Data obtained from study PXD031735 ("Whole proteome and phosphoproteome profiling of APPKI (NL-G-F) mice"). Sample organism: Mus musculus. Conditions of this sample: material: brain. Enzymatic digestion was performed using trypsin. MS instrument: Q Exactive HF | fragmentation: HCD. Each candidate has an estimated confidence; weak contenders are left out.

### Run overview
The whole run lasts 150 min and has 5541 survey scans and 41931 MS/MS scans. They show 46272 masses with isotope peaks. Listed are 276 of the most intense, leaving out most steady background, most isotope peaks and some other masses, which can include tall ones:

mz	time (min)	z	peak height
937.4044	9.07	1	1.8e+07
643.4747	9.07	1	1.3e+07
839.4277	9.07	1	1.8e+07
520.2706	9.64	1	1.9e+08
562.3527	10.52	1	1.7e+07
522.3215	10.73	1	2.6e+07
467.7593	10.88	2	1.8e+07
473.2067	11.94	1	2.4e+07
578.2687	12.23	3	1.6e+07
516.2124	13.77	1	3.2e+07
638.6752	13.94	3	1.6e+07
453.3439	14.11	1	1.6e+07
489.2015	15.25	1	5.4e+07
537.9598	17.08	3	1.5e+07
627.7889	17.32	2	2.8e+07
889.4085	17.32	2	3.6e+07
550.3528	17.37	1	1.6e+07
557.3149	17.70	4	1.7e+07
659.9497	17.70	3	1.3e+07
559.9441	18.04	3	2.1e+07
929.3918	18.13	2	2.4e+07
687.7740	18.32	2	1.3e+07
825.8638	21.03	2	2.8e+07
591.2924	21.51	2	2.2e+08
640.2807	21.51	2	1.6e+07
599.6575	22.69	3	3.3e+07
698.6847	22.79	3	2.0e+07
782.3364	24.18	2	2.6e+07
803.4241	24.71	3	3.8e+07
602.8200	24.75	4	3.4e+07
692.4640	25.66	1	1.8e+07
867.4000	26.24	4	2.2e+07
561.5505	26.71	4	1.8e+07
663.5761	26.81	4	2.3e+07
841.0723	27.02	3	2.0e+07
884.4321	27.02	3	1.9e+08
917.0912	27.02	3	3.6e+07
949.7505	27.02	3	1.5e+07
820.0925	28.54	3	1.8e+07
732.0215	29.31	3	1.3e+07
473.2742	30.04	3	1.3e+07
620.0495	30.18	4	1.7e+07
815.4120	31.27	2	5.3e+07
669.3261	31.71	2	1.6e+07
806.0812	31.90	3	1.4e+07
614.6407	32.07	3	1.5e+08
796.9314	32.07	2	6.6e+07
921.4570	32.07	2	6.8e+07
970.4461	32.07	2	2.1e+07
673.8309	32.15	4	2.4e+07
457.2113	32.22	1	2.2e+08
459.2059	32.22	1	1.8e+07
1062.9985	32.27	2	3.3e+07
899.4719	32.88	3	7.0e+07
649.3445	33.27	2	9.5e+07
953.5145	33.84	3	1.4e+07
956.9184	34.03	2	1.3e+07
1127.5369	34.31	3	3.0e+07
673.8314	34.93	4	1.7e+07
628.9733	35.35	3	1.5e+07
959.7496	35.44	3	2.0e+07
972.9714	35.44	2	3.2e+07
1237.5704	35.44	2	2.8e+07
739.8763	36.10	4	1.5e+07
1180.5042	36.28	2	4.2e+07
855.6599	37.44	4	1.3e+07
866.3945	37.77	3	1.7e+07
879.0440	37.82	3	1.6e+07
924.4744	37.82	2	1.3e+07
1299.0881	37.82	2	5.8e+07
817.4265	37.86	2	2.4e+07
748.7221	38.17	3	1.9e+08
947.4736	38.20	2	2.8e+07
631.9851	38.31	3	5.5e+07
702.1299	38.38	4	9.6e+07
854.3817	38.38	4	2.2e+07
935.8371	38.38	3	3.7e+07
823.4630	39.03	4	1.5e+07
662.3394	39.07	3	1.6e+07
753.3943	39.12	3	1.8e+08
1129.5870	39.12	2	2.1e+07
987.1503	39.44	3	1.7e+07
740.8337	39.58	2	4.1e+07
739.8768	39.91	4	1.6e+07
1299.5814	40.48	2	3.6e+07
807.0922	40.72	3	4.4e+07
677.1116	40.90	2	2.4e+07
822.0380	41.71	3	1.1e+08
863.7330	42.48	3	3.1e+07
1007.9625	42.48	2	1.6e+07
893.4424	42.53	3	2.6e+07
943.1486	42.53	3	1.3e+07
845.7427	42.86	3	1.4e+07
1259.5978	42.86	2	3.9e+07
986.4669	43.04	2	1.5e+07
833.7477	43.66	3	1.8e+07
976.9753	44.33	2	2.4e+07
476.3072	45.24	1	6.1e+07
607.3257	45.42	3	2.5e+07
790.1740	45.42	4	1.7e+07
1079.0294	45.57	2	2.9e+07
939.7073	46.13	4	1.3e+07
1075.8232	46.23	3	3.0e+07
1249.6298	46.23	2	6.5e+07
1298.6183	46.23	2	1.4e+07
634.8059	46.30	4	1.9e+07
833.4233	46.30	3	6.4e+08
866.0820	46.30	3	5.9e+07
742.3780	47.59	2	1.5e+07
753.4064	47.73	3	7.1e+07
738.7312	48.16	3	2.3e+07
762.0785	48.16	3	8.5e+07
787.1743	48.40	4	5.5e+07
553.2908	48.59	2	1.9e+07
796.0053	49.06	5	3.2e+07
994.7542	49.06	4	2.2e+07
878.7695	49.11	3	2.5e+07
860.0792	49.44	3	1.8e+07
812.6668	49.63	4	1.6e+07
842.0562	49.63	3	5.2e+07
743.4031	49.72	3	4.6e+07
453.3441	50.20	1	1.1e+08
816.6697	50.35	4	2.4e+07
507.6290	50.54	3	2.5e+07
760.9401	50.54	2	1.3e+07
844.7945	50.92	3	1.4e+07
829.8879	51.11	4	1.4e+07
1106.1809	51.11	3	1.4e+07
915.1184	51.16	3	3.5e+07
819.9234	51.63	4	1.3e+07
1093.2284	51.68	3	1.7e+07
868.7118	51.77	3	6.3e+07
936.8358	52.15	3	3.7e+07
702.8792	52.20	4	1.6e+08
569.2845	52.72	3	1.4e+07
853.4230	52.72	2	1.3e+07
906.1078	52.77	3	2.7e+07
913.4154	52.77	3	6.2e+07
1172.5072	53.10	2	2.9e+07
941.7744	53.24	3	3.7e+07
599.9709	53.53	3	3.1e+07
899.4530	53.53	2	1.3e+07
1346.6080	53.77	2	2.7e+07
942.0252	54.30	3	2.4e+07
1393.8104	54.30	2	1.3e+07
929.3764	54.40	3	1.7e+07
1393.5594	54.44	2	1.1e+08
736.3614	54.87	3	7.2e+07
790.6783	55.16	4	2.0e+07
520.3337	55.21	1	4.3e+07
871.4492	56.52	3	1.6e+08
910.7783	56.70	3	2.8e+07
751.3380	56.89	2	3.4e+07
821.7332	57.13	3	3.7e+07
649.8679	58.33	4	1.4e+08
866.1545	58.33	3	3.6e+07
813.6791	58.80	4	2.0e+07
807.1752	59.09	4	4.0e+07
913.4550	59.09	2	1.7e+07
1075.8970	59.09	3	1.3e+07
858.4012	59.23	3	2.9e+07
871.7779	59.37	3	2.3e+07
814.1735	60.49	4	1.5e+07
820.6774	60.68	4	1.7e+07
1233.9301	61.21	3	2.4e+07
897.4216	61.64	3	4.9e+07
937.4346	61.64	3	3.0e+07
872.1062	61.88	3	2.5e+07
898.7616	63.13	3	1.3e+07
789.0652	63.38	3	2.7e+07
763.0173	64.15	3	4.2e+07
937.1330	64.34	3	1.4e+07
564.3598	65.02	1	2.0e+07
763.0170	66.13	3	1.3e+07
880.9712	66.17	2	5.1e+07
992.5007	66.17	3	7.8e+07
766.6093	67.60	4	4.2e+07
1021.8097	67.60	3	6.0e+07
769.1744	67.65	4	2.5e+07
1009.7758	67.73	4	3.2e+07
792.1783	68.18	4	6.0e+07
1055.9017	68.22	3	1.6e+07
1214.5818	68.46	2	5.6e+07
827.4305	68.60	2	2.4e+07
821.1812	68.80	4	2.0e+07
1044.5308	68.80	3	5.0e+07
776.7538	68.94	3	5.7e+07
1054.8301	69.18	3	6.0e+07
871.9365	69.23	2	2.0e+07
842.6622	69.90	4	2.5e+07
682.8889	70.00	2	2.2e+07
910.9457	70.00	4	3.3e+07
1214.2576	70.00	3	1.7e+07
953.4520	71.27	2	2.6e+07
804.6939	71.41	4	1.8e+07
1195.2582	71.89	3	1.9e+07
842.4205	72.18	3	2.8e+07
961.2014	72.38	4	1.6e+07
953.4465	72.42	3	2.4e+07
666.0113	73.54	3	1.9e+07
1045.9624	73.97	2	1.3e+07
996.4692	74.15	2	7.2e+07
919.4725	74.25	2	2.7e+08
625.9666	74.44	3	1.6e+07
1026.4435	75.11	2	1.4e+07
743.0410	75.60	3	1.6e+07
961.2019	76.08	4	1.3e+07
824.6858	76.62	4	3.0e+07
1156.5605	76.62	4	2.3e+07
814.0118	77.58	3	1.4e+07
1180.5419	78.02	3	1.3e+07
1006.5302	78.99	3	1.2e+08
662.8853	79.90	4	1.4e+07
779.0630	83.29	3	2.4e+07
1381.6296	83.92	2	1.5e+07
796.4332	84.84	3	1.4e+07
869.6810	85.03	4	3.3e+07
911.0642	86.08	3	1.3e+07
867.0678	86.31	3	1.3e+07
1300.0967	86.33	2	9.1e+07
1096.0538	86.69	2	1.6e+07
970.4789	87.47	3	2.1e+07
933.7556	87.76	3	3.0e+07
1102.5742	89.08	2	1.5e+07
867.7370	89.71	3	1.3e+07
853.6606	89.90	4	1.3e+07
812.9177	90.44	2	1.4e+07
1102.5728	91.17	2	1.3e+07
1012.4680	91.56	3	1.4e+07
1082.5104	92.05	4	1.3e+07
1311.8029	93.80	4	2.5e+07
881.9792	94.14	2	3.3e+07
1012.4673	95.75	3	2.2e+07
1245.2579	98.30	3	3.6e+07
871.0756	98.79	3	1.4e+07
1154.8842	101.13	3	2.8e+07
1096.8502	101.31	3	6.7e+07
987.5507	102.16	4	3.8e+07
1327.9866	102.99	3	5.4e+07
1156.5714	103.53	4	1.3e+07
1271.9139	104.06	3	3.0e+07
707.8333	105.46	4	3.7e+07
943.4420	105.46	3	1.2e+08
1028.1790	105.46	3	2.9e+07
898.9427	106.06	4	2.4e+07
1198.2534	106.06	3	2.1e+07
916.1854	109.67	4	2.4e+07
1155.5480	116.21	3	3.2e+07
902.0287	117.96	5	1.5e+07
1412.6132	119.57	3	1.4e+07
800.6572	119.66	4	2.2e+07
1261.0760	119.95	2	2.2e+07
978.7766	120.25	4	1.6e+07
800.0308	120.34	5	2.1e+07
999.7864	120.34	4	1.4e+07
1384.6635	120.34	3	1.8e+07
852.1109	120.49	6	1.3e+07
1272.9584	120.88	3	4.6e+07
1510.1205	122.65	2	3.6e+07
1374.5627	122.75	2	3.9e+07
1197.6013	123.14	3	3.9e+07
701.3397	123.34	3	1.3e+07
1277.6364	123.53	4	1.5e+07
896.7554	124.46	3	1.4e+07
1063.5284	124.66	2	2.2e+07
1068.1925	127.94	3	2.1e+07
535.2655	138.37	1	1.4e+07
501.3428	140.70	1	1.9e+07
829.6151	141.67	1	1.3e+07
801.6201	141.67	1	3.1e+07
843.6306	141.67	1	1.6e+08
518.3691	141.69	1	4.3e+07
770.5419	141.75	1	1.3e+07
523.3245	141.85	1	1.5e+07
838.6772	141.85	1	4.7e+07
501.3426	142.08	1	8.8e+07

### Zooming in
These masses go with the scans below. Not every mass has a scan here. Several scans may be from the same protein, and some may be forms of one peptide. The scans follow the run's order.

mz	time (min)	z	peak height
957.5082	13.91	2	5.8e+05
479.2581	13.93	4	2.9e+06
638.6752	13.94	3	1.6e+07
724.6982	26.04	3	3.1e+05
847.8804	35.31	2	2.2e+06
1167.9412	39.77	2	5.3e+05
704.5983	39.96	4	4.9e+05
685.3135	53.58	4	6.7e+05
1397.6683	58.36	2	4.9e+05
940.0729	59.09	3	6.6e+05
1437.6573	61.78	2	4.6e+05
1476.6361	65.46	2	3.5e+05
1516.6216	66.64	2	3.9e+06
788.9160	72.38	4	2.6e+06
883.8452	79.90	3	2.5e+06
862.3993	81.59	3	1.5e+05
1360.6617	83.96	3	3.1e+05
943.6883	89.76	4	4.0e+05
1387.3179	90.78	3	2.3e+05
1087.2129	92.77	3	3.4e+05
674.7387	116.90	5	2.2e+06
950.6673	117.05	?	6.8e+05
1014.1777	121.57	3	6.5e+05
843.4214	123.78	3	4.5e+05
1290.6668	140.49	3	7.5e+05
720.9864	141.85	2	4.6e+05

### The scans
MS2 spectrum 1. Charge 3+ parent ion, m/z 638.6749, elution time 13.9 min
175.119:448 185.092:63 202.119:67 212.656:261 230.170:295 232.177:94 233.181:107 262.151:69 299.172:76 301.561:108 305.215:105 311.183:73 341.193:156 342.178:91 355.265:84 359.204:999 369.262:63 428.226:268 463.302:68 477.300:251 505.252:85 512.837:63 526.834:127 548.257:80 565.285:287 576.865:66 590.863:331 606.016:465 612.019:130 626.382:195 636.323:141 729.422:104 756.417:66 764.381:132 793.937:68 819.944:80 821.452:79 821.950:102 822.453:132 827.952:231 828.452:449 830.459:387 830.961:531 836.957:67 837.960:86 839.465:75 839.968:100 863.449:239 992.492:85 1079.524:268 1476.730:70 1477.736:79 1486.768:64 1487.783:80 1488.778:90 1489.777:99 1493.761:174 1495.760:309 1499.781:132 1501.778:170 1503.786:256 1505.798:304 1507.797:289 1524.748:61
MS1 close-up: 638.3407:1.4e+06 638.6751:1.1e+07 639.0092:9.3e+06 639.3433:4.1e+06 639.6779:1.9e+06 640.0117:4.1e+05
Matched peaks: y1 = 175.12; internal PS = 185.09; y2 = 262.15; internal VQA = 299.17; whole tag = 305.22; y3-H2O = 341.19; y3-NH3 = 342.18; y3 = 359.20; b1²⁺ = 369.26; y4-H3PO4 = 428.23; b3²⁺ = 477.30; b4²⁺ = 526.83; y5-H3PO4 = 565.29; b5²⁺ = 590.86; precursor-H3PO4³⁺ = 606.02; b6²⁺ = 626.38; y6-H3PO4 = 636.32; b8-H3PO4²⁺ = 729.42; y7-H3PO4 = 764.38; y8-H3PO4 = 863.45; y9-H3PO4 = 992.49; y10-H3PO4 = 1079.52
Peptide call: (+304.21)-K(+304.21)SEVQAHS(+79.97)PSR [almost certain, 99%]
Source protein: Microtubule-associated protein 2 (Map2, P20357)

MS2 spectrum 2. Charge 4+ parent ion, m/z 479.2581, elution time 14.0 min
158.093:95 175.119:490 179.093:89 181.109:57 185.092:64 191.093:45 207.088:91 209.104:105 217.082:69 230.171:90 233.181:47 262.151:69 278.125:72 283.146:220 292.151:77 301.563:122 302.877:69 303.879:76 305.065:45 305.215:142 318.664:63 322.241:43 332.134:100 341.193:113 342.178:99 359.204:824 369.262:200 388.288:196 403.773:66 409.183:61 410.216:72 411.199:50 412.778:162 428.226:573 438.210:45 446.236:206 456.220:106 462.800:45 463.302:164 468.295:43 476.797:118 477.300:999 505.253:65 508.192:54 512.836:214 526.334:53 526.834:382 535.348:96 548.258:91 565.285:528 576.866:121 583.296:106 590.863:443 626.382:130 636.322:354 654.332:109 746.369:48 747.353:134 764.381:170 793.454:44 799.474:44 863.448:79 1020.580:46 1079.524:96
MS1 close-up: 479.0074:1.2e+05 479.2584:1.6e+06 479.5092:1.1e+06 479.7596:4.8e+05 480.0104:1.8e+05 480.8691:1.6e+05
The same neutral mass as scan 1, in a different charge state and at about the same time. The peaks in common include that scan's b1²⁺, b3²⁺, b4²⁺, b5²⁺, b6²⁺, y1, y2 and y3.
Matched peaks: y1-NH3 = 158.09; y1 = 175.12; internal AH-CO = 181.11; internal PS = 185.09; internal AH = 209.10; internal SE = 217.08; y2 = 262.15; y5-H3PO4²⁺ = 283.15; internal HS(+79.97) = 305.07; whole tag = 305.22; y6-H3PO4²⁺ = 318.66; y5²⁺ = 332.13; y3-H2O = 341.19; y3-NH3 = 342.18; y3 = 359.20; b1²⁺ = 369.26; b2-H2O²⁺ = 403.77; b2²⁺ = 412.78; y4-H3PO4 = 428.23; b3-H2O²⁺ = 468.30; b3²⁺ = 477.30; y4-H2O = 508.19; b4²⁺ = 526.83; y5-H3PO4 = 565.29; b5²⁺ = 590.86; b6²⁺ = 626.38; y6-H3PO4 = 636.32; y7-H3PO4 = 764.38; y8-H3PO4 = 863.45; y10-H3PO4 = 1079.52
Peptide call: (+304.21)-K(+304.21)SEVQAHS(+79.97)PSR [almost certain, 99%]
Source protein: Microtubule-associated protein 2 (Map2, P20357)

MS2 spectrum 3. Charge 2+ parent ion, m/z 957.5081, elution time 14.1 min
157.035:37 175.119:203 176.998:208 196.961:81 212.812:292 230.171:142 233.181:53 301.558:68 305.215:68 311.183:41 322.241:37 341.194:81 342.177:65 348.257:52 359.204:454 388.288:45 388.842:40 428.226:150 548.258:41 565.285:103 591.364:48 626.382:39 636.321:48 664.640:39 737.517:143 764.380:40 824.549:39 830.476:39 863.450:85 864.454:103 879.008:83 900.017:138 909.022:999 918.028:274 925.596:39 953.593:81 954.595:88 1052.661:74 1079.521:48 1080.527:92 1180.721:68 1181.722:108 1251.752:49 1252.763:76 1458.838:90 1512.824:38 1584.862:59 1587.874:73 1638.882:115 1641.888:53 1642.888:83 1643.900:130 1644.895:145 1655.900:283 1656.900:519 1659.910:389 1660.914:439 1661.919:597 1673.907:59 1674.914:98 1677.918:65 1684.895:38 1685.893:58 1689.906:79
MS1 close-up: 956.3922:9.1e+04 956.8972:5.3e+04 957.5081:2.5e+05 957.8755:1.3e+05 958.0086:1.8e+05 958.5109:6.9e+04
The same neutral mass as scan 1, in a different charge state and at about the same time. Shared peaks include scan 1's b6²⁺, y1 and y3.
Matched peaks: y1 = 175.12; whole tag = 305.22; y3-H2O = 341.19; y3-NH3 = 342.18; y3 = 359.20; y4-H3PO4 = 428.23; y5-H3PO4 = 565.29; b6²⁺ = 626.38; y6-H3PO4 = 636.32; b1 = 737.52; y7-H3PO4 = 764.38; b2 = 824.55; y8-H3PO4 = 863.45; a3 = 925.60; b3 = 953.59; b3 iso1 = 954.60; b4 = 1052.66; y10-H3PO4 = 1079.52; b5 = 1180.72; b6 = 1251.75
Peptide call: (+304.21)-K(+304.21)SEVQAHS(+79.97)PSR [almost certain, 99%]
Source protein: Microtubule-associated protein 2 (Map2, P20357)

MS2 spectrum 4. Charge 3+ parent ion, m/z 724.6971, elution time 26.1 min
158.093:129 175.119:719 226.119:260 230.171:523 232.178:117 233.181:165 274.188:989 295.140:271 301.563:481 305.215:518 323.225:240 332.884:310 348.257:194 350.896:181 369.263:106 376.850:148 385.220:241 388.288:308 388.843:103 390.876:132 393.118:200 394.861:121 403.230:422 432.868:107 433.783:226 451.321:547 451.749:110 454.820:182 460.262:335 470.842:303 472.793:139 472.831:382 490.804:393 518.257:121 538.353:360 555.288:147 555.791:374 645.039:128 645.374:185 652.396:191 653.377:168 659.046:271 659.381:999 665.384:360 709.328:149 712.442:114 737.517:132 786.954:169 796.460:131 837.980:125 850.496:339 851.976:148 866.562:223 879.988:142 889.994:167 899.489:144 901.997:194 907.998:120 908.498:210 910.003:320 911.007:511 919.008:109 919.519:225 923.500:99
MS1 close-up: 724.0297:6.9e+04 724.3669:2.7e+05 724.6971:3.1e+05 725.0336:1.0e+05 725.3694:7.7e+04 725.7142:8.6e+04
Matched peaks: y1-NH3 = 158.09; y1 = 175.12; y2 = 274.19; whole tag = 305.22; b1²⁺ = 369.26; y3-H2O = 385.22; y3 = 403.23; b2²⁺ = 433.78; y4 = 518.26; b1 = 737.52; b2 = 866.56
Peptide call: (+304.21)-K(+304.21)EPS(+79.97)TVS(+79.97)RDEVR as its M+1 isotope [less likely, 25%]; else (+304.21)-K(+304.21)EPS(+79.97)T(+79.97)VSRDEVR as its M+1 isotope [less likely, 15%]; else (+304.21)-K(+304.21)EPST(+79.97)VS(+79.97)RDEVR as its M+1 isotope [less likely, 15%]
Localization is not certain.
Source protein: Microtubule-associated protein 2 (Map2, P20357), if the peptide is right

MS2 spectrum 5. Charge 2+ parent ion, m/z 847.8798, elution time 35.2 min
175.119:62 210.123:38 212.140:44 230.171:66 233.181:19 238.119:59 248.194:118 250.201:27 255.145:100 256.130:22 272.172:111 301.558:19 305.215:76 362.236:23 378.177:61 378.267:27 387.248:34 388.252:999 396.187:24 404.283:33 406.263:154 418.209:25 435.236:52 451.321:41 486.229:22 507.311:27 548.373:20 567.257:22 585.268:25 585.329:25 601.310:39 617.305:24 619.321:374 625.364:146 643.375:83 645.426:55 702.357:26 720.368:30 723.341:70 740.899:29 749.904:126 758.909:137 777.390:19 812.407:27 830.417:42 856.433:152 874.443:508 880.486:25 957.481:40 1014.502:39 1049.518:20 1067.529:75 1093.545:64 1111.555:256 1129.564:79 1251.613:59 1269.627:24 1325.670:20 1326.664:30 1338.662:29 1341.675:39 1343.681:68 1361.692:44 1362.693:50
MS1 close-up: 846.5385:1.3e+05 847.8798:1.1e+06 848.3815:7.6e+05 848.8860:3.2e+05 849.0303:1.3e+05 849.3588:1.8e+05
Matched peaks: y1 = 175.12; internal PGT-H2O = 238.12; y2-NH3 = 255.15; internal PGT = 256.13; y2 = 272.17; whole tag = 305.22; y3-NH3 = 418.21; y3 = 435.24; b1 = 486.23; y5-H2O = 601.31; y5 = 619.32; y6-H2O = 702.36; y6 = 720.37; b4-H3PO4 = 723.34; y7 = 777.39; y8-H2O = 856.43; y8 = 874.44; y9-H3PO4 = 957.48; y10-H3PO4 = 1014.50; y11-H3PO4 = 1111.56
Peptide call: (+304.21)-T(+79.97)PGT(+79.97)PGTPSYPR [almost certain, 98%]
Source protein: Microtubule-associated protein 2 (Map2, P20357)

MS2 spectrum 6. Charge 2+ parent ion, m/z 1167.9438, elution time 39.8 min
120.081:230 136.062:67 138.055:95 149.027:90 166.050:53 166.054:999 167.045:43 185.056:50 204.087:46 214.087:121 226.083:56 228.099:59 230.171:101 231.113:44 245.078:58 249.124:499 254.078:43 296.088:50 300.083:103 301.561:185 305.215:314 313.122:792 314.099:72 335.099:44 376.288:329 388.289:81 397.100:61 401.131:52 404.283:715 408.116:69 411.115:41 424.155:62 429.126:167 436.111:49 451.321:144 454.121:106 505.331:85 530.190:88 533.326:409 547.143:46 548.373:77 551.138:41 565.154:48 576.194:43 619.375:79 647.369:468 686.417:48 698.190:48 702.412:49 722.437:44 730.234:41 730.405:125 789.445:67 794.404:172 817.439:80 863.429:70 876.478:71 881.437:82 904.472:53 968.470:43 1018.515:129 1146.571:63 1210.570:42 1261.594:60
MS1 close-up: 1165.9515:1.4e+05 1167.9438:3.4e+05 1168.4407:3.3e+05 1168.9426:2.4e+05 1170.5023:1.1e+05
Matched peaks: imm F = 120.08; y1 = 166.05; internal DE = 245.08; y2-CH4SO = 249.12; whole tag = 305.22; y2 = 313.12; a1 = 376.29; b1 = 404.28; y3-H2O = 424.16; a2 = 505.33; b2 = 533.33; a3 = 619.38; b3 = 647.37; b4-CH4SO = 730.41; b4 = 794.40; b5-CH4SO = 817.44; b5-H2O = 863.43; b5 = 881.44; b6-CH4SO = 904.47; b6 = 968.47; b7-CH4SO = 1018.52; b8-CH4SO = 1146.57; b8 = 1210.57; b9-CH4SO = 1261.59
Peptide call: (+304.21)-VENM(+15.99)SSNQDGNDS(+79.97)DEFM(+15.99) [almost certain, 99%]
Source protein: Coiled-coil domain-containing protein 25 (Ccdc25, Q78PG9)

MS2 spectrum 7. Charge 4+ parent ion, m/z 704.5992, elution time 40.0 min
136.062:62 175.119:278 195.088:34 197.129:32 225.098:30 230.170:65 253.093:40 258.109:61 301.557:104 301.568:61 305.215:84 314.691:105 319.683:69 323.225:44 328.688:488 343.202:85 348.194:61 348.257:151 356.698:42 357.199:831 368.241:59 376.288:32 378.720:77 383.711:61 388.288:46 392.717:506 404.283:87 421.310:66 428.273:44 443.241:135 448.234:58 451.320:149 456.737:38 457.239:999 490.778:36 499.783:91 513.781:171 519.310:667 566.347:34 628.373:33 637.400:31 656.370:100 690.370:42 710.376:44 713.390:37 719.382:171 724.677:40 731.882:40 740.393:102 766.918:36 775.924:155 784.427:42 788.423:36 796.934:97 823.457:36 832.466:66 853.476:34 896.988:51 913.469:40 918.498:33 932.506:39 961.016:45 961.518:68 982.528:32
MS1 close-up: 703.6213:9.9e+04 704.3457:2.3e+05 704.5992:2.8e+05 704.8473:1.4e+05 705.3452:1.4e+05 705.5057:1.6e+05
Matched peaks: y1 = 175.12; internal HG = 195.09; internal DH-CO = 225.10; internal DH = 253.09; internal GAE = 258.11; whole tag = 305.22; b3-H2O²⁺ = 319.68; b3²⁺ = 328.69; b4-H2O²⁺ = 348.19; b4²⁺ = 357.20; a1 = 376.29; b5-H2O²⁺ = 383.71; b5²⁺ = 392.72; b1 = 404.28; y3 = 428.27; b6-H2O²⁺ = 448.23; b6²⁺ = 457.24; b7²⁺ = 513.78; b2 = 519.31; a3 = 628.37; b3 = 656.37; b4 = 713.39; b11-H3PO4²⁺ = 719.38; b5 = 784.43; b6 = 913.47
Peptide call: (+304.21)-VDHGAEIITQS(+79.97)PSRSSVAS(+79.97)PRR as its M+1 isotope [about even, 40%]; else (+304.21)-VDHGAEIITQSPSRS(+79.97)SVAS(+79.97)PRR as its M+1 isotope [less likely, 5%]; else (+304.21)-VDHGAEIIT(+79.97)QSPSRSSVAS(+79.97)PRR as its M+1 isotope [less likely, 5%]; else (+304.21)-VDHGAEIITQSPSRSS(+79.97)VAS(+79.97)PRR as its M+1 isotope [less likely, 5%]
Localization is not certain.
Source protein: Microtubule-associated protein 2 (Map2, P20357), if the peptide is right

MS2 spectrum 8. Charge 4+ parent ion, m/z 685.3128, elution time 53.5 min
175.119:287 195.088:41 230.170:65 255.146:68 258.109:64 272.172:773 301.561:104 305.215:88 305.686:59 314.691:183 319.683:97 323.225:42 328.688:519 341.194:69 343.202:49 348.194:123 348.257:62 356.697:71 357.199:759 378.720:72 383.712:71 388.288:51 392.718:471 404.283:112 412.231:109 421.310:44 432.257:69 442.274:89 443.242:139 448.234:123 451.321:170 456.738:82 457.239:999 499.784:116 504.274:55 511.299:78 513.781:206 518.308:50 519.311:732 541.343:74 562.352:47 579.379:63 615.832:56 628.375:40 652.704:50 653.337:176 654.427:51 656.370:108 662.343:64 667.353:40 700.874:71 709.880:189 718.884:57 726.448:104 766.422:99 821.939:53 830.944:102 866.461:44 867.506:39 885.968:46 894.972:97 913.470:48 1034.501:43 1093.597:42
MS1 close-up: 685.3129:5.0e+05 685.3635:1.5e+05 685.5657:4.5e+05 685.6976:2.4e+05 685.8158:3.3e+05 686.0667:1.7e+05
Matched peaks: y1 = 175.12; internal HG = 195.09; y2-NH3 = 255.15; internal GAE = 258.11; y2 = 272.17; whole tag = 305.22; b3-H2O²⁺ = 319.68; b3²⁺ = 328.69; y3-H3PO4 = 341.19; b4-H2O²⁺ = 348.19; b4²⁺ = 357.20; b5-H2O²⁺ = 383.71; b5²⁺ = 392.72; b1 = 404.28; y4-H3PO4 = 412.23; b6-H2O²⁺ = 448.23; b6²⁺ = 457.24; y5-H3PO4 = 511.30; b7²⁺ = 513.78; b2 = 519.31; a3 = 628.38; b3 = 656.37; b5-H2O = 766.42; b6 = 913.47
Peptide call: (+304.21)-VDHGAEIITQS(+79.97)PSRSS(+79.97)VAS(+79.97)PR [less likely, 15%]; else (+304.21)-VDHGAEIITQS(+79.97)PS(+79.97)RSSVAS(+79.97)PR [less likely, 15%]; else (+304.21)-VDHGAEIITQS(+79.97)PSRS(+79.97)SVAS(+79.97)PR [less likely, 15%]; else (+304.21)-VDHGAEIITQSPSRS(+79.97)S(+79.97)VAS(+79.97)PR [less likely, 10%]
Localization is not certain.
Source protein: Microtubule-associated protein 2 (Map2, P20357), if the peptide is right

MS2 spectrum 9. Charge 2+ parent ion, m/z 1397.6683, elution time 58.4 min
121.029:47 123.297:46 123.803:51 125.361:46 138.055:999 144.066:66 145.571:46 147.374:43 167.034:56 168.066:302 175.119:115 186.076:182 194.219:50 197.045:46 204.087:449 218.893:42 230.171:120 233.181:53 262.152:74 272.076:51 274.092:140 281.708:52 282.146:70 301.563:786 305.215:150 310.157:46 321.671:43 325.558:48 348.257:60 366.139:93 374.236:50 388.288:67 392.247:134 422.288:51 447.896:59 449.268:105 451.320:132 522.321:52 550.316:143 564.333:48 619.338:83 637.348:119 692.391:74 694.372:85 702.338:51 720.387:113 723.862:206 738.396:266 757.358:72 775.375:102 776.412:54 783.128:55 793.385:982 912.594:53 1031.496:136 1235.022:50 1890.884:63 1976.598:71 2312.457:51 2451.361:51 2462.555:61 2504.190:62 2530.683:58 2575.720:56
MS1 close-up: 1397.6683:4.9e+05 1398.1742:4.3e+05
Matched peaks: y1 = 175.12; y2 = 262.15; internal PPS = 282.15; whole tag = 305.22; b1 = 392.25; b2 = 449.27; a3 = 522.32; b3 = 550.32; b4-H2O = 619.34; b4 = 637.35; b5-H2O = 720.39; b5 = 738.40; y7-H2O = 775.38; y7 = 793.39
Peptide call: (+304.21)-SGTSTPTT(+79.97)PGSTAITPGTPPSYSSR as its M+2 isotope [about even, 45%]; else (+304.21)-SGTSTPT(+79.97)TPGSTAITPGTPPSYSSR as its M+2 isotope [less likely, 25%]; else (+304.21)-SGTSTPTTPGS(+79.97)TAITPGTPPSYSSR as its M+2 isotope [less likely, 5%]; else (+304.21)-SGTSTPTTPGSTAIT(+79.97)PGTPPSYSSR as its M+2 isotope [less likely, 5%]
Localization is not certain.
Source protein: Microtubule-associated protein 2 (Map2, P20357), if the peptide is right

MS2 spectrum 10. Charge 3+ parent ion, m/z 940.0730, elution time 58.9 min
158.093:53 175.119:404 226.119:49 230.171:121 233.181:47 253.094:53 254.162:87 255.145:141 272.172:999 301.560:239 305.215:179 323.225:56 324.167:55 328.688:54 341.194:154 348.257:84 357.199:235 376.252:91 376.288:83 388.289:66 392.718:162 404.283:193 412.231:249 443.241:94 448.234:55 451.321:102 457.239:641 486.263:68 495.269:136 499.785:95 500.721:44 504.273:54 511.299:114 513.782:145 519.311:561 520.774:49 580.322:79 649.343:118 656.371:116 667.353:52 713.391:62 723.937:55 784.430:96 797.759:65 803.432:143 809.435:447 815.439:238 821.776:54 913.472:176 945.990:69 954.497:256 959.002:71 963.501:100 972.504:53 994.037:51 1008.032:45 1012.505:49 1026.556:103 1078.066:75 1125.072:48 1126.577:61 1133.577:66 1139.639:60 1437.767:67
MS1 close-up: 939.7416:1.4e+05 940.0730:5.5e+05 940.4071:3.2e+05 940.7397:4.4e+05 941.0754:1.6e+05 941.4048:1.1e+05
Matched peaks: y1-NH3 = 158.09; y1 = 175.12; internal DH = 253.09; y2-H2O = 254.16; y2-NH3 = 255.15; y2 = 272.17; whole tag = 305.22; b3²⁺ = 328.69; y3-H3PO4 = 341.19; b4²⁺ = 357.20; a1 = 376.29; b5²⁺ = 392.72; b1 = 404.28; y4-H3PO4 = 412.23; b6-H2O²⁺ = 448.23; b6²⁺ = 457.24; y5-H3PO4 = 511.30; b7²⁺ = 513.78; b2 = 519.31; b3 = 656.37; b4 = 713.39; b5 = 784.43; b6 = 913.47; b7 = 1026.56; b8 = 1139.64; b11-H3PO4 = 1437.77
Peptide call: (+304.21)-VDHGAEIITQS(+79.97)PS(+79.97)RS(+79.97)SVAS(+79.97)PR [less likely, 25%]; else (+304.21)-VDHGAEIITQS(+79.97)PS(+79.97)RSS(+79.97)VAS(+79.97)PR [less likely, 25%]; else (+304.21)-VDHGAEIITQS(+79.97)PSRS(+79.97)S(+79.97)VAS(+79.97)PR [less likely, 20%]; else (+304.21)-VDHGAEIITQSPS(+79.97)RS(+79.97)S(+79.97)VAS(+79.97)PR [less likely, 10%]
Localization is not certain.
Source protein: Microtubule-associated protein 2 (Map2, P20357), if the peptide is right

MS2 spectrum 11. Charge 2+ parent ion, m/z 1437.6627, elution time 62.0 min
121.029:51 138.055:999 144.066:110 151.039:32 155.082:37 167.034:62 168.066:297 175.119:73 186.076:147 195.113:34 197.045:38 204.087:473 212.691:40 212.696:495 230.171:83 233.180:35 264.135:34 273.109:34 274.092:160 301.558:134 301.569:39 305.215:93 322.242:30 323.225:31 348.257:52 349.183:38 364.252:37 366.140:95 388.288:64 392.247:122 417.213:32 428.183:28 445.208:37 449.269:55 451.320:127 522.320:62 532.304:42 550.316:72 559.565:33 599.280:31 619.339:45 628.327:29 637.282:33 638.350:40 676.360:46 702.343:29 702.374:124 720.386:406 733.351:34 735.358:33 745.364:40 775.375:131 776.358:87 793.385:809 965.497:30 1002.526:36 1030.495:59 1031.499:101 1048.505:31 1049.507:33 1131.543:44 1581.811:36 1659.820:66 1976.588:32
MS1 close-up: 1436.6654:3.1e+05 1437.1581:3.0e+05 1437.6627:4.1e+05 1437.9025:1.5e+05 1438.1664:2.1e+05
Matched peaks: y1 = 175.12; whole tag = 305.22; y3 = 349.18; a1 = 364.25; b1 = 392.25; internal PPSY = 445.21; b2 = 449.27; a3 = 522.32; b3-H2O = 532.30; b3 = 550.32; y5 = 599.28; b4-H2O = 619.34; b5-H3PO4 = 720.39; y7-H2O = 775.38; y7-NH3 = 776.36; y7 = 793.39; y10-H2O = 1030.50; y10-H2O iso1 = 1031.50; y10 = 1048.51; y10 iso1 = 1049.51; y11-H3PO4 = 1131.54
Peptide call: (+304.21)-SGTST(+79.97)PTTPGSTAIT(+79.97)PGTPPSYSSR as its M+2 isotope [less likely, 25%]; else (+304.21)-SGTS(+79.97)TPTTPGSTAIT(+79.97)PGTPPSYSSR as its M+2 isotope [less likely, 25%]; else (+304.21)-SGTST(+79.97)PTTPGSTAITPGT(+79.97)PPSYSSR as its M+2 isotope [less likely, 10%]; else (+304.21)-SGTS(+79.97)TPTTPGSTAITPGT(+79.97)PPSYSSR as its M+2 isotope [less likely, 10%]
Localization is not certain.
Source protein: Microtubule-associated protein 2 (Map2, P20357), if the peptide is right

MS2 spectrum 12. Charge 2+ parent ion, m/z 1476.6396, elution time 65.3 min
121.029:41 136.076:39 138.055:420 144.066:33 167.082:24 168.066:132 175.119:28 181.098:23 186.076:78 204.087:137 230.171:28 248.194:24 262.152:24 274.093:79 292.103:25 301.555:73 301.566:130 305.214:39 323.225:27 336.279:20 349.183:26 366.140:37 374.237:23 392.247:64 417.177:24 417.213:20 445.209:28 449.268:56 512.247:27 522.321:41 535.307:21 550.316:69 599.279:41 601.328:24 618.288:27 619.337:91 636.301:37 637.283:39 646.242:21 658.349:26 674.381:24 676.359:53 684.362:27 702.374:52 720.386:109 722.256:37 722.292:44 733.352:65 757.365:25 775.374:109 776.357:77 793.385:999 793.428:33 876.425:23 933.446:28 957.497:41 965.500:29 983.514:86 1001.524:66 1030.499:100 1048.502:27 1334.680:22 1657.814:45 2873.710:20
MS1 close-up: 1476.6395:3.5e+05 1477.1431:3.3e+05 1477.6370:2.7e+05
Matched peaks: imm Y = 136.08; y1 = 175.12; y2 = 262.15; whole tag = 305.21; y3 = 349.18; b1 = 392.25; internal PPSY = 445.21; b2 = 449.27; y4 = 512.25; a3 = 522.32; b3 = 550.32; y5 = 599.28; b4-H3PO4 = 619.34; b5-H3PO4 = 720.39; y7-H2O = 775.37; y7-NH3 = 776.36; y7 = 793.39; y8-H3PO4 = 876.43; y9-H3PO4 = 933.45; y10-H3PO4 = 1030.50; y17-H3PO4 = 1657.81
Peptide call: (+304.21)-SGTS(+79.97)TPT(+79.97)TPGSTAITPGT(+79.97)PPSYSSR [about even, 40%]; else (+304.21)-SGTST(+79.97)PT(+79.97)TPGSTAITPGT(+79.97)PPSYSSR [less likely, 35%]; else (+304.21)-SGTS(+79.97)TPT(+79.97)TPGSTAIT(+79.97)PGTPPSYSSR [less likely, 5%]; else (+304.21)-SGTST(+79.97)PT(+79.97)TPGSTAIT(+79.97)PGTPPSYSSR [less likely, 5%]
Localization is not certain.
Source protein: Microtubule-associated protein 2 (Map2, P20357)

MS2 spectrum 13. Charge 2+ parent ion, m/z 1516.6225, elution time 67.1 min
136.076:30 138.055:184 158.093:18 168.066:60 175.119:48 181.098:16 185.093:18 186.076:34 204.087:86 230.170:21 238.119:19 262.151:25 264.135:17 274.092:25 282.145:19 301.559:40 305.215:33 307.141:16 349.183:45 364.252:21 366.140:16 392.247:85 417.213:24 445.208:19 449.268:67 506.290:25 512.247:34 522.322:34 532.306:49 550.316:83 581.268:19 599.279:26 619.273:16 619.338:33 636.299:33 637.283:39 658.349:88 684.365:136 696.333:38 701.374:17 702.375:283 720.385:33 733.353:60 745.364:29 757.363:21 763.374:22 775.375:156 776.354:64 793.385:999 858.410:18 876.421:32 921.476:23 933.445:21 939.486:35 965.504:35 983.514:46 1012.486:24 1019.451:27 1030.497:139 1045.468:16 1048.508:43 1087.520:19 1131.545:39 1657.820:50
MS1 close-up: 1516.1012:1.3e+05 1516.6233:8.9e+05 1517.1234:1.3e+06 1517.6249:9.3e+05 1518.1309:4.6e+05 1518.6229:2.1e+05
Matched peaks: imm Y = 136.08; y1-NH3 = 158.09; y1 = 175.12; internal PS = 185.09; y2 = 262.15; internal PPS-H2O = 264.14; internal PPS = 282.15; whole tag = 305.22; y3 = 349.18; a1 = 364.25; b1 = 392.25; internal PPSY = 445.21; b2 = 449.27; y4 = 512.25; a3 = 522.32; b3-H2O = 532.31; b3 = 550.32; y5-H2O = 581.27; y5 = 599.28; internal PPSYSS = 619.27; b4-H3PO4 = 619.34; y6 = 696.33; b5-H3PO4 = 720.39; y7-H2O = 775.38; y7-NH3 = 776.35; y7 = 793.39; y8-H3PO4 = 876.42; y9-H3PO4 = 933.45; y10-H3PO4 = 1030.50; y11-H3PO4 = 1131.55; y17-H3PO4 = 1657.82
Peptide call: (+304.21)-SGTS(+79.97)TPT(+79.97)T(+79.97)PGSTAITPGT(+79.97)PPSYSSR [about even, 40%]; else (+304.21)-SGTST(+79.97)PT(+79.97)T(+79.97)PGSTAITPGT(+79.97)PPSYSSR [less likely, 35%]; else (+304.21)-SGTS(+79.97)T(+79.97)PTT(+79.97)PGSTAITPGT(+79.97)PPSYSSR [less likely, 5%]; else (+304.21)-SGTS(+79.97)TPT(+79.97)T(+79.97)PGSTAIT(+79.97)PGTPPSYSSR [less likely, 5%]
Localization is not certain.
Source protein: Microtubule-associated protein 2 (Map2, P20357)

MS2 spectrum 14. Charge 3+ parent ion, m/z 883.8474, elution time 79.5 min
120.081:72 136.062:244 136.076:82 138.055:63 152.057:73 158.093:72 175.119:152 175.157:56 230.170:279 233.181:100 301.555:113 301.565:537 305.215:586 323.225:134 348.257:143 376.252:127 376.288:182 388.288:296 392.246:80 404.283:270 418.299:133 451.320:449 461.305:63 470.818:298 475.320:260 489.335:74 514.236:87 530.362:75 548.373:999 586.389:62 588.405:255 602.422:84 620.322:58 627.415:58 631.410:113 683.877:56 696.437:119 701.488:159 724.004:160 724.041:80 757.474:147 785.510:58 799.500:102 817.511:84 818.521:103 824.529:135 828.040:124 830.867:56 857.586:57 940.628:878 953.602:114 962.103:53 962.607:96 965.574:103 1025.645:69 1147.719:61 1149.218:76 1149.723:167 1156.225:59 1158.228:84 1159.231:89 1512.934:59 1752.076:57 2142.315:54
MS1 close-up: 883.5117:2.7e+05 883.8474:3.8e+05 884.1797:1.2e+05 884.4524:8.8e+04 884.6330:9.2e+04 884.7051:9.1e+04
Matched peaks: whole tag = 305.22; a1 = 376.29; b1 = 404.28; y1 = 451.32; b6-H3PO4²⁺ = 470.82; b2 = 475.32; y2-H2O = 530.36; y2 = 548.37; b3 = 588.41; internal PPK(+304.21) = 627.42; y3-H2O = 631.41; b4 = 701.49; y5-H2O = 799.50; y5 = 817.51; y5 iso1 = 818.52; b5 = 857.59; b6-H3PO4 = 940.63; y9-H3PO4 = 1512.93
Peptide call: (+304.21)-VAIIRT(+79.97)PPK(+304.21)S(+79.97)PATPK(+304.21) as its M+1 isotope [more likely than not, 75%]; else (+304.21)-VAIIRT(+79.97)PPK(+304.21)SPAT(+79.97)PK(+304.21) as its M+1 isotope [less likely, 25%]
Localization is not certain.
Source protein: Microtubule-associated protein 2 (Map2, P20357)

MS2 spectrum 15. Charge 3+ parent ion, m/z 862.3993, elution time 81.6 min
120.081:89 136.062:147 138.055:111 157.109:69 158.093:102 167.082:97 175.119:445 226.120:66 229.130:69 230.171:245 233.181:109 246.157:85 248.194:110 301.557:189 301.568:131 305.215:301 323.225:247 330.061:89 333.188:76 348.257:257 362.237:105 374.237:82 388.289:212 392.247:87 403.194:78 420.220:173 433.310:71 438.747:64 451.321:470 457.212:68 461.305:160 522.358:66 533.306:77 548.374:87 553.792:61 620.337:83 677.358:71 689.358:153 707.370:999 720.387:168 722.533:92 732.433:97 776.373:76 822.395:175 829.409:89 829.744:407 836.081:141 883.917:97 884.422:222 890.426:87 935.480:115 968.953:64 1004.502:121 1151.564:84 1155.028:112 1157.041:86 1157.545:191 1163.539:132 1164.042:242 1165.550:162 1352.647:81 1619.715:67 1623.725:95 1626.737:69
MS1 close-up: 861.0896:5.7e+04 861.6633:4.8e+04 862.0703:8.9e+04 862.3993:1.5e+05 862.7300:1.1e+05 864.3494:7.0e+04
Matched peaks: imm F = 120.08; y1-H2O = 157.11; y1-NH3 = 158.09; y1 = 175.12; y2-NH3 = 229.13; y2 = 246.16; whole tag = 305.22; y3 = 333.19; b1 = 362.24; y4-NH3 = 403.19; y4 = 420.22; a2 = 433.31; b6²⁺ = 438.75; b2 = 461.31; y5 = 533.31; y6 = 620.34; y7-H2O = 689.36; y7 = 707.37; b5 = 720.39; b12-H3PO4²⁺ = 776.37; y8 = 822.40; precursor-H3PO4³⁺ = 829.41; precursor-H3PO4³⁺ iso1 = 829.74; y16-H3PO4²⁺ = 883.92; y16-H3PO4²⁺ iso1 = 884.42; b14-H3PO4²⁺ = 890.43; y9 = 935.48; y10-H3PO4 = 1004.50; y11-H3PO4 = 1151.56; y13-H3PO4 = 1352.65
Peptide call: (+304.21)-GVSGDREENSFS(+79.97)LN(+0.98)SSISSAR as its M+1 isotope [highly likely, 90%]
Source protein: Microtubule-associated protein 2 (Map2, P20357)

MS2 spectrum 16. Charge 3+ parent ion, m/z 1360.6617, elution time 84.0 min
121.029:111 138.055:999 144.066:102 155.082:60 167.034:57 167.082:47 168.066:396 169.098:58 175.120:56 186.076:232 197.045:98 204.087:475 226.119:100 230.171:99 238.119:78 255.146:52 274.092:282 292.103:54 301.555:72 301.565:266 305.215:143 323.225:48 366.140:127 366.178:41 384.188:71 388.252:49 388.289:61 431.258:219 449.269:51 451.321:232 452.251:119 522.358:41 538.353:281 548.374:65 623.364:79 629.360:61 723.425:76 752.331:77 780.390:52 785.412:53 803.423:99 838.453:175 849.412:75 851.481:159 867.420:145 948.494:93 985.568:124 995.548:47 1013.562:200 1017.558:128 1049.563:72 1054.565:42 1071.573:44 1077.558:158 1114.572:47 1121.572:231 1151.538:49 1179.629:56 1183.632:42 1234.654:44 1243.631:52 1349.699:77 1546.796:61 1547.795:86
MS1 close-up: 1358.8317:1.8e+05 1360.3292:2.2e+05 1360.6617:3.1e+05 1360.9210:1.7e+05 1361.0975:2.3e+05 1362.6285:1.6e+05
Matched peaks: y1 = 175.12; y4-NH3²⁺ = 255.15; whole tag = 305.22; b2-H3PO4 = 431.26; y5 = 623.36; b5-H2O = 752.33; y7 = 838.45; b9-H3PO4 = 1071.57; y10 = 1121.57; b9-H2O = 1151.54; y11 = 1234.65; y14 = 1546.80; y14 iso1 = 1547.80
Peptide call: [+304.2071]-GS[+79.9663]PGSIQGTPC[+58.0055]PGTQLGPQPAASPSQLPADQSPHTLR as its M+2 isotope [about even, 40%]; else [+304.2071]-GSPGS[+79.9663]IQGTPC[+58.0055]PGTQLGPQPAASPSQLPADQSPHTLR as its M+2 isotope [less likely, 10%]
Localization is not certain.
Source protein: Rho GTPase-activating protein 44 (Arhgap44, Q5SSM3), if the peptide is right

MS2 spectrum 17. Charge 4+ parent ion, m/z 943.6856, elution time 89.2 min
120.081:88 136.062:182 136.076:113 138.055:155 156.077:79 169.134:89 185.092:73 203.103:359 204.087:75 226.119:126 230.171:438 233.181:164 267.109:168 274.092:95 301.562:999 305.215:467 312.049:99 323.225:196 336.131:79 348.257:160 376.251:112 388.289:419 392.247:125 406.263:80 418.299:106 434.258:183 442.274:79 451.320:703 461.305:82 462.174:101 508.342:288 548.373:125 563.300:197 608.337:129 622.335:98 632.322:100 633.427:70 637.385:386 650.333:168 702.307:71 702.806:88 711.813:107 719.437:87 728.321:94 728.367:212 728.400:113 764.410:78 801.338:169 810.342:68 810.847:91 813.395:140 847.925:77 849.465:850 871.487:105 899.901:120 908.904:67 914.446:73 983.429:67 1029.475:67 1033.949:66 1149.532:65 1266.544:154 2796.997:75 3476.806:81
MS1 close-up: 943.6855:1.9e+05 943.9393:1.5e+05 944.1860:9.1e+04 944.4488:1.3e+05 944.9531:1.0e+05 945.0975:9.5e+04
Matched peaks: imm Y = 136.08; whole tag = 305.22; a1 = 406.26; b1 = 434.26; y1 = 451.32; y2 = 508.34; b2 = 563.30; a3 = 622.34; b3-H2O = 632.32; internal SLK(+304.21) = 633.43; y3 = 637.39; b3 = 650.33; b4 = 813.40; y5 = 849.47; y10²⁺ = 871.49; b6 = 1029.48
Peptide call: (+304.21)-EESYESS(+79.97)GEHES(+79.97)LTMESLK(+304.21)PDEGK(+304.21) as its M+1 isotope [less likely, 35%]; else (+304.21)-EESYESS(+79.97)GEHESLT(+79.97)MESLK(+304.21)PDEGK(+304.21) as its M+1 isotope [less likely, 20%]; else (+304.21)-EESYESSGEHES(+79.97)LT(+79.97)MESLK(+304.21)PDEGK(+304.21) as its M+1 isotope [less likely, 15%]
Localization is not certain.
Source protein: Microtubule-associated protein 2 (Map2, P20357), if the peptide is right

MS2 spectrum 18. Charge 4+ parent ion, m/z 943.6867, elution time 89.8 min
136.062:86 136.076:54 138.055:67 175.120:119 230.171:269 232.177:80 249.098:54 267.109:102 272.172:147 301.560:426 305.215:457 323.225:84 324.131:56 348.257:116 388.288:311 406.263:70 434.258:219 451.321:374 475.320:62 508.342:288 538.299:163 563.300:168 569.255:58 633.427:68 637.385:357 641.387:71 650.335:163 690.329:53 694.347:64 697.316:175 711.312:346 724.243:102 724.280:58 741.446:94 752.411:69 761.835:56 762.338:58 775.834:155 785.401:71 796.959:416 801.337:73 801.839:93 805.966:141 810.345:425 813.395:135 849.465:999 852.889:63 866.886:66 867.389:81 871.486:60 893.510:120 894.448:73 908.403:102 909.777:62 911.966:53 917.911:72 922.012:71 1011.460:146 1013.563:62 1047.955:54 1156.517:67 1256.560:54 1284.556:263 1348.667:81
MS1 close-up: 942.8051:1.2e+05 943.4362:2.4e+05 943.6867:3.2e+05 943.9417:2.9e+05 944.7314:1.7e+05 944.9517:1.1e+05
Matched peaks: imm Y = 136.08; internal EH-H2O = 249.10; internal EH = 267.11; whole tag = 305.22; internal GEH = 324.13; a1 = 406.26; b1 = 434.26; y1 = 451.32; y2 = 508.34; b2 = 563.30; internal SLK(+304.21) = 633.43; y3 = 637.39; y6²⁺ = 641.39; b3 = 650.34; b10-H3PO4²⁺ = 711.31; y8²⁺ = 741.45; y4 = 752.41; b11-H3PO4²⁺ = 775.83; a4 = 785.40; y9-H2O²⁺ = 796.96; y9²⁺ = 805.97; b4 = 813.40; y5 = 849.47; y10²⁺ = 871.49; y11²⁺ = 922.01; b6-H3PO4 = 1011.46; b9-H3PO4 = 1284.56
Peptide call: (+304.21)-EESYES(+79.97)SGEHES(+79.97)LTMESLK(+304.21)PDEGK(+304.21) as its M+1 isotope [about even, 55%]; else (+304.21)-EESYESS(+79.97)GEHES(+79.97)LTMESLK(+304.21)PDEGK(+304.21) as its M+1 isotope [less likely, 30%]; else (+304.21)-EESYES(+79.97)SGEHESLT(+79.97)MESLK(+304.21)PDEGK(+304.21) as its M+1 isotope [less likely, 10%]; else (+304.21)-EESYESS(+79.97)GEHESLT(+79.97)MESLK(+304.21)PDEGK(+304.21) as its M+1 isotope [less likely, 5%]
Localization is not certain.
Source protein: Microtubule-associated protein 2 (Map2, P20357)

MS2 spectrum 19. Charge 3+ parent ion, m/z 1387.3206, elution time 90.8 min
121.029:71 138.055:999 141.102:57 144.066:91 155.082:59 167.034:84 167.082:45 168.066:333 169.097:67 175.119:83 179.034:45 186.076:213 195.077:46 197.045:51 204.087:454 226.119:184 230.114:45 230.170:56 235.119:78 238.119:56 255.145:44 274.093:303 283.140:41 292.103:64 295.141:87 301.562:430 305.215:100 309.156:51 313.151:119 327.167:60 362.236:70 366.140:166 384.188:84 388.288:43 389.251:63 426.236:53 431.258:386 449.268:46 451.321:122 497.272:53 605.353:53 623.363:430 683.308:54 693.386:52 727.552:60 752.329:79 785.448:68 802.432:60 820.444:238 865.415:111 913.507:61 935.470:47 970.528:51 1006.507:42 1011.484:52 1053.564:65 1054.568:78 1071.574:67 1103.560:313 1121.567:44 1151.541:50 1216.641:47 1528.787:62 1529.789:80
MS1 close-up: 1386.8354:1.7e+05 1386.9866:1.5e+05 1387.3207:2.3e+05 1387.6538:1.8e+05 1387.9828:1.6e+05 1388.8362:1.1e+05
Matched peaks: y1 = 175.12; internal AAS = 230.11; y4-NH3²⁺ = 255.15; internal GPQ = 283.14; internal PSQ-H2O = 295.14; whole tag = 305.22; internal PSQ = 313.15; internal PAAS = 327.17; b1 = 362.24; internal QGTP = 384.19; y3 = 389.25; internal PSQL = 426.24; b2-H3PO4 = 431.26; internal PGTQL = 497.27; y5-H2O = 605.35; y5 = 623.36; b4 = 683.31; b5-H2O = 752.33; b6-H3PO4 = 785.45; y7-H3PO4 = 820.44; b6-H2O = 865.42; b7-H3PO4 = 913.51; y8-H3PO4 = 935.47; b8-H3PO4 = 970.53; y9-H3PO4 = 1006.51; b7 = 1011.48; b9-H3PO4 = 1071.57; y10-H3PO4 = 1103.56; b9-H2O = 1151.54; y11-H3PO4 = 1216.64; y14-H3PO4 = 1528.79; y14-H3PO4 iso1 = 1529.79
Peptide call: [+304.2071]-GS[+79.9663]PGSIQGTPC[+58.0055]PGTQLGPQPAASPSQLPADQS[+79.9663]PHTLR as its M+2 isotope [highly likely, 90%]
Source protein: Rho GTPase-activating protein 44 (Arhgap44, Q5SSM3)

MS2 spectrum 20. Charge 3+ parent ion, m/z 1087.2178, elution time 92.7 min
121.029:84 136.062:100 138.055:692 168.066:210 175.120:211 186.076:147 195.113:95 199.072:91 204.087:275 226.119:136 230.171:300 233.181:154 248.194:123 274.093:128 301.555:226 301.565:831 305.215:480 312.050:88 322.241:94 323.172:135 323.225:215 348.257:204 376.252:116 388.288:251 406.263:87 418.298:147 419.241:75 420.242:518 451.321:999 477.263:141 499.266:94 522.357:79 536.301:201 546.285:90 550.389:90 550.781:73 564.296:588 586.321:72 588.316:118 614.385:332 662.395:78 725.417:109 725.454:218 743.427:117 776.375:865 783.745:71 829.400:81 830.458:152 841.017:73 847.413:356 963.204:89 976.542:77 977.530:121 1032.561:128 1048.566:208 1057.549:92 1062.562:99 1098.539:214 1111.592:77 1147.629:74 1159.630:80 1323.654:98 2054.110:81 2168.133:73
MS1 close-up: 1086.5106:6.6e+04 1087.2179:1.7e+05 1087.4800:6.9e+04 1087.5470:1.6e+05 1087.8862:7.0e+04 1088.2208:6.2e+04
Matched peaks: whole tag = 305.22; b1 = 420.24; y1 = 451.32; b2 = 477.26; a3 = 536.30; b3-H2O = 546.29; b3 = 564.30; y2 = 614.39; y3-H2O = 725.42; y3 = 743.43; b5 = 776.38; b6-H2O = 829.40; y4 = 830.46; b6 = 847.41; y5 = 977.53; y12²⁺ = 1032.56; y6 = 1048.57; b15-H3PO4²⁺ = 1057.55; b9-H3PO4 = 1098.54; y7 = 1147.63
Peptide call: (+304.21)-DGSPDAPAT(+79.97)PEK(+304.21)EEVAFSEYK(+304.21) [almost certain, 99%]
Source protein: Microtubule-associated protein 2 (Map2, P20357)

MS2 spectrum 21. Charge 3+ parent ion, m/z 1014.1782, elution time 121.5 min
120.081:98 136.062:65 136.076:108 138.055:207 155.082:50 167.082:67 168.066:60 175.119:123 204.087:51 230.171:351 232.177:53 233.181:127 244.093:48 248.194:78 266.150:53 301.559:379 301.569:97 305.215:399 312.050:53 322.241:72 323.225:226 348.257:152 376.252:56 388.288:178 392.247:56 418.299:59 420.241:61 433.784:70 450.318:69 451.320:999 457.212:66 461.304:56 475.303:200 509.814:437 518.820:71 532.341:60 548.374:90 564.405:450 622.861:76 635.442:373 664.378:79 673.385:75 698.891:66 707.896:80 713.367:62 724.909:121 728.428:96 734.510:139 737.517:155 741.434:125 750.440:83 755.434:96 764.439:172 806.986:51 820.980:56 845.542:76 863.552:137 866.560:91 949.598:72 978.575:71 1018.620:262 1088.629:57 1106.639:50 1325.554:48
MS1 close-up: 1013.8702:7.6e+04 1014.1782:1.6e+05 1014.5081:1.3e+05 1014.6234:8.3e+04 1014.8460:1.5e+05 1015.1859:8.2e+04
Matched peaks: whole tag = 305.22; b2²⁺ = 433.78; y1 = 451.32; b3-H3PO4²⁺ = 475.30; b4-H3PO4²⁺ = 518.82; y2 = 564.41; y3 = 635.44; y4 = 734.51; b1 = 737.52; y5-H2O = 845.54; y5 = 863.55; b2 = 866.56; b3-H3PO4 = 949.60; y6 = 978.58; y7-H2O = 1088.63; y7 = 1106.64
Peptide call: (+304.21)-K(+304.21)ET(+79.97)SPET(+79.97)S(+79.97)LIQDEVALK(+304.21) [about even, 50%]; else (+304.21)-K(+304.21)ET(+79.97)S(+79.97)PETS(+79.97)LIQDEVALK(+304.21) [less likely, 25%]; else (+304.21)-K(+304.21)ET(+79.97)S(+79.97)PET(+79.97)SLIQDEVALK(+304.21) [less likely, 15%]; else (+304.21)-K(+304.21)ETS(+79.97)PET(+79.97)S(+79.97)LIQDEVALK(+304.21) [less likely, 5%]
Localization is not certain.
Source protein: Microtubule-associated protein 2 (Map2, P20357)

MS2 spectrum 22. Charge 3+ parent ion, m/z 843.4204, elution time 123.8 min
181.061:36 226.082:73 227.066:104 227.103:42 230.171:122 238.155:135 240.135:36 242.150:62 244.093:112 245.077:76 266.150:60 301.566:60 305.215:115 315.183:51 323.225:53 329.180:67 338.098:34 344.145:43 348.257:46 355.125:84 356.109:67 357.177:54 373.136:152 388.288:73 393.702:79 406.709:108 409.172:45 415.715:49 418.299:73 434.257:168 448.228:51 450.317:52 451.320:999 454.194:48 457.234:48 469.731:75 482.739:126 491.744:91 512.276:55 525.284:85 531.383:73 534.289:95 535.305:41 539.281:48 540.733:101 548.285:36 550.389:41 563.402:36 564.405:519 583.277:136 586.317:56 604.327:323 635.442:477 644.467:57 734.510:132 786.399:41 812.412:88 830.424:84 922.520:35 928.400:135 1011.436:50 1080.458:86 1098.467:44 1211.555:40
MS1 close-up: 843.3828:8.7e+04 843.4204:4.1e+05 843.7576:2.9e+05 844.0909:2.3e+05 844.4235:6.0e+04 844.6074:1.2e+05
Matched peaks: internal DE-H2O = 227.07; internal PE = 227.10; internal IQ = 242.15; internal QD = 244.09; internal DE = 245.08; whole tag = 305.22; internal DEV = 344.15; internal QDE-H2O = 355.13; internal IQD = 357.18; internal QDE = 373.14; b1 = 434.26; y1 = 451.32; b2 = 535.31; y2 = 564.41; b3-H3PO4 = 604.33; y3 = 635.44; y4 = 734.51; b5-H3PO4 = 830.42; b5 = 928.40; b6-H2O = 1011.44; b7-H3PO4 = 1098.47; b8-H3PO4 = 1211.56
Peptide call: (+304.21)-ETS(+79.97)PETS(+79.97)LIQDEVALK(+304.21) [about even, 60%]; else (+304.21)-ETS(+79.97)PET(+79.97)SLIQDEVALK(+304.21) [less likely, 35%]
Localization is not certain.
Source protein: Microtubule-associated protein 2 (Map2, P20357)

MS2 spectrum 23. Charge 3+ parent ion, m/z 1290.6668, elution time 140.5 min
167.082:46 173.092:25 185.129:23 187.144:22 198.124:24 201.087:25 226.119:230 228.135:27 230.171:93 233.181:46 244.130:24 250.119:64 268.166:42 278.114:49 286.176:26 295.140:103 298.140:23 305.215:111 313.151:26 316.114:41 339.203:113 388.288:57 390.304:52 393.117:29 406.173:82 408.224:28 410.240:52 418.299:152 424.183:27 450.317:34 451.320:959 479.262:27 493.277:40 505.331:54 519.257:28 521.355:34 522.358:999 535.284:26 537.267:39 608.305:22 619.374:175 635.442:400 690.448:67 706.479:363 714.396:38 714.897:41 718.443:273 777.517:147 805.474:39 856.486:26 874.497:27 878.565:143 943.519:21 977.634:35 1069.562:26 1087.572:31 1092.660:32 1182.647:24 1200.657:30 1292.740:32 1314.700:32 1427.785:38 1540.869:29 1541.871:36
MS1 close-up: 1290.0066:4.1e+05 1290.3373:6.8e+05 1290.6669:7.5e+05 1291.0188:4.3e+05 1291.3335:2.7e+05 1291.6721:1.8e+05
Matched peaks: internal AT = 173.09; internal LA = 185.13; internal PQ-CO = 198.12; internal AE = 201.09; internal PQ = 226.12; internal IN = 228.14; internal TAA = 244.13; internal LAT-H2O = 268.17; internal LAT = 286.18; whole tag = 305.22; internal AED = 316.11; internal PQL = 339.20; a1 = 390.30; internal S(+79.97)PQ = 393.12; internal PQLA = 410.24; b1 = 418.30; y1 = 451.32; b2 = 505.33; y2 = 522.36; b3 = 619.37; y3 = 635.44; a4 = 690.45; y4 = 706.48; b4 = 718.44; y5 = 777.52; b5 = 805.47; b6-H3PO4 = 874.50; y6 = 878.57; y7 = 977.63; y8 = 1092.66; y10 = 1292.74
Peptide call: (+304.21)-LSNVSS(+79.97)SGSINLLES(+79.97)PQLATLAEDVTAALAK(+304.21) as its M+2 isotope [less likely, 30%]; else (+304.21)-LSNVSSS(+79.97)GSINLLES(+79.97)PQLATLAEDVTAALAK(+304.21) as its M+2 isotope [less likely, 20%]; else (+304.21)-LSNVSSSGS(+79.97)INLLES(+79.97)PQLATLAEDVTAALAK(+304.21) as its M+2 isotope [less likely, 10%]; else (+304.21)-LSNVSS(+79.97)SGSINLLESPQLAT(+79.97)LAEDVTAALAK(+304.21) as its M+2 isotope [less likely, 5%]
Localization is not certain.
Source protein: Microtubule-associated protein 2 (Map2, P20357), if the peptide is right

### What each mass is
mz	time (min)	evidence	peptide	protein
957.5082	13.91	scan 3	(+304.21)-K(+304.21)SEVQAHS(+79.97)PSR	Map2
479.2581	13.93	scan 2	(+304.21)-K(+304.21)SEVQAHS(+79.97)PSR	Map2
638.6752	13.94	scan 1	(+304.21)-K(+304.21)SEVQAHS(+79.97)PSR	Map2
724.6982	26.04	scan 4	(+304.21)-K(+304.21)EPS(+79.97)TVS(+79.97)RDEVR as its M+1 isotope (only a guess)	Map2, if the peptide is right
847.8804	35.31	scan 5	(+304.21)-T(+79.97)PGT(+79.97)PGTPSYPR	Map2
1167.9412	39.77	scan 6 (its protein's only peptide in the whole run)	(+304.21)-VENM(+15.99)SSNQDGNDS(+79.97)DEFM(+15.99)	Ccdc25 (rests on one peptide)
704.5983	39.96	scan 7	(+304.21)-VDHGAEIITQS(+79.97)PSRSSVAS(+79.97)PRR as its M+1 isotope (only a guess)	Map2, if the peptide is right
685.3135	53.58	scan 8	(+304.21)-VDHGAEIITQS(+79.97)PSRSS(+79.97)VAS(+79.97)PR (only a guess)	Map2, if the peptide is right
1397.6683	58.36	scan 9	(+304.21)-SGTSTPTT(+79.97)PGSTAITPGTPPSYSSR as its M+2 isotope (only a guess)	Map2, if the peptide is right
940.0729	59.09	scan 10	(+304.21)-VDHGAEIITQS(+79.97)PS(+79.97)RS(+79.97)SVAS(+79.97)PR (only a guess)	Map2, if the peptide is right
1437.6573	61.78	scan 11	(+304.21)-SGTST(+79.97)PTTPGSTAIT(+79.97)PGTPPSYSSR as its M+2 isotope (only a guess)	Map2, if the peptide is right
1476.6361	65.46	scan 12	(+304.21)-SGTS(+79.97)TPT(+79.97)TPGSTAITPGT(+79.97)PPSYSSR (site uncertain)	Map2
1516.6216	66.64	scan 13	(+304.21)-SGTS(+79.97)TPT(+79.97)T(+79.97)PGSTAITPGT(+79.97)PPSYSSR (site uncertain)	Map2
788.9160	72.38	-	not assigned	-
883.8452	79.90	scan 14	(+304.21)-VAIIRT(+79.97)PPK(+304.21)S(+79.97)PATPK(+304.21) as its M+1 isotope (site uncertain)	Map2
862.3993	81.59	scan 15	(+304.21)-GVSGDREENSFS(+79.97)LN(+0.98)SSISSAR as its M+1 isotope	Map2
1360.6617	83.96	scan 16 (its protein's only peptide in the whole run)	[+304.2071]-GS[+79.9663]PGSIQGTPC[+58.0055]PGTQLGPQPAASPSQLPADQSPHTLR as its M+2 isotope (only a guess)	Arhgap44, if the peptide is right (rests on one peptide)
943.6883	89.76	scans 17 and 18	(+304.21)-EESYES(+79.97)SGEHES(+79.97)LTMESLK(+304.21)PDEGK(+304.21) as its M+1 isotope (site uncertain)	Map2
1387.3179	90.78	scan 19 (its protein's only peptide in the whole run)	[+304.2071]-GS[+79.9663]PGSIQGTPC[+58.0055]PGTQLGPQPAASPSQLPADQS[+79.9663]PHTLR as its M+2 isotope	Arhgap44 (rests on one peptide)
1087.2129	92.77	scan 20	(+304.21)-DGSPDAPAT(+79.97)PEK(+304.21)EEVAFSEYK(+304.21)	Map2
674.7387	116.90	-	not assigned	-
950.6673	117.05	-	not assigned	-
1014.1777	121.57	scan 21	(+304.21)-K(+304.21)ET(+79.97)SPET(+79.97)S(+79.97)LIQDEVALK(+304.21) (site uncertain)	Map2
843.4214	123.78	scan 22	(+304.21)-ETS(+79.97)PETS(+79.97)LIQDEVALK(+304.21) (site uncertain)	Map2
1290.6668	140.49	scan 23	(+304.21)-LSNVSS(+79.97)SGSINLLES(+79.97)PQLATLAEDVTAALAK(+304.21) as its M+2 isotope (only a guess)	Map2, if the peptide is right
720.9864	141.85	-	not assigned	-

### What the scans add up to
- Scans 1, 2, 3, 5, 12, 13, 14, 15, 18, 20, 21 and 22: 9 peptides of Microtubule-associated protein 2 (Map2, P20357). These scans cover residues 1134-1174, 1350-1370, 1478-1488, 1558-1578, 1592-1628 and 1645-1659 of its 1828 residues. Scans 4, 7, 8, 9, 10, 11, 17 and 23 may belong here too.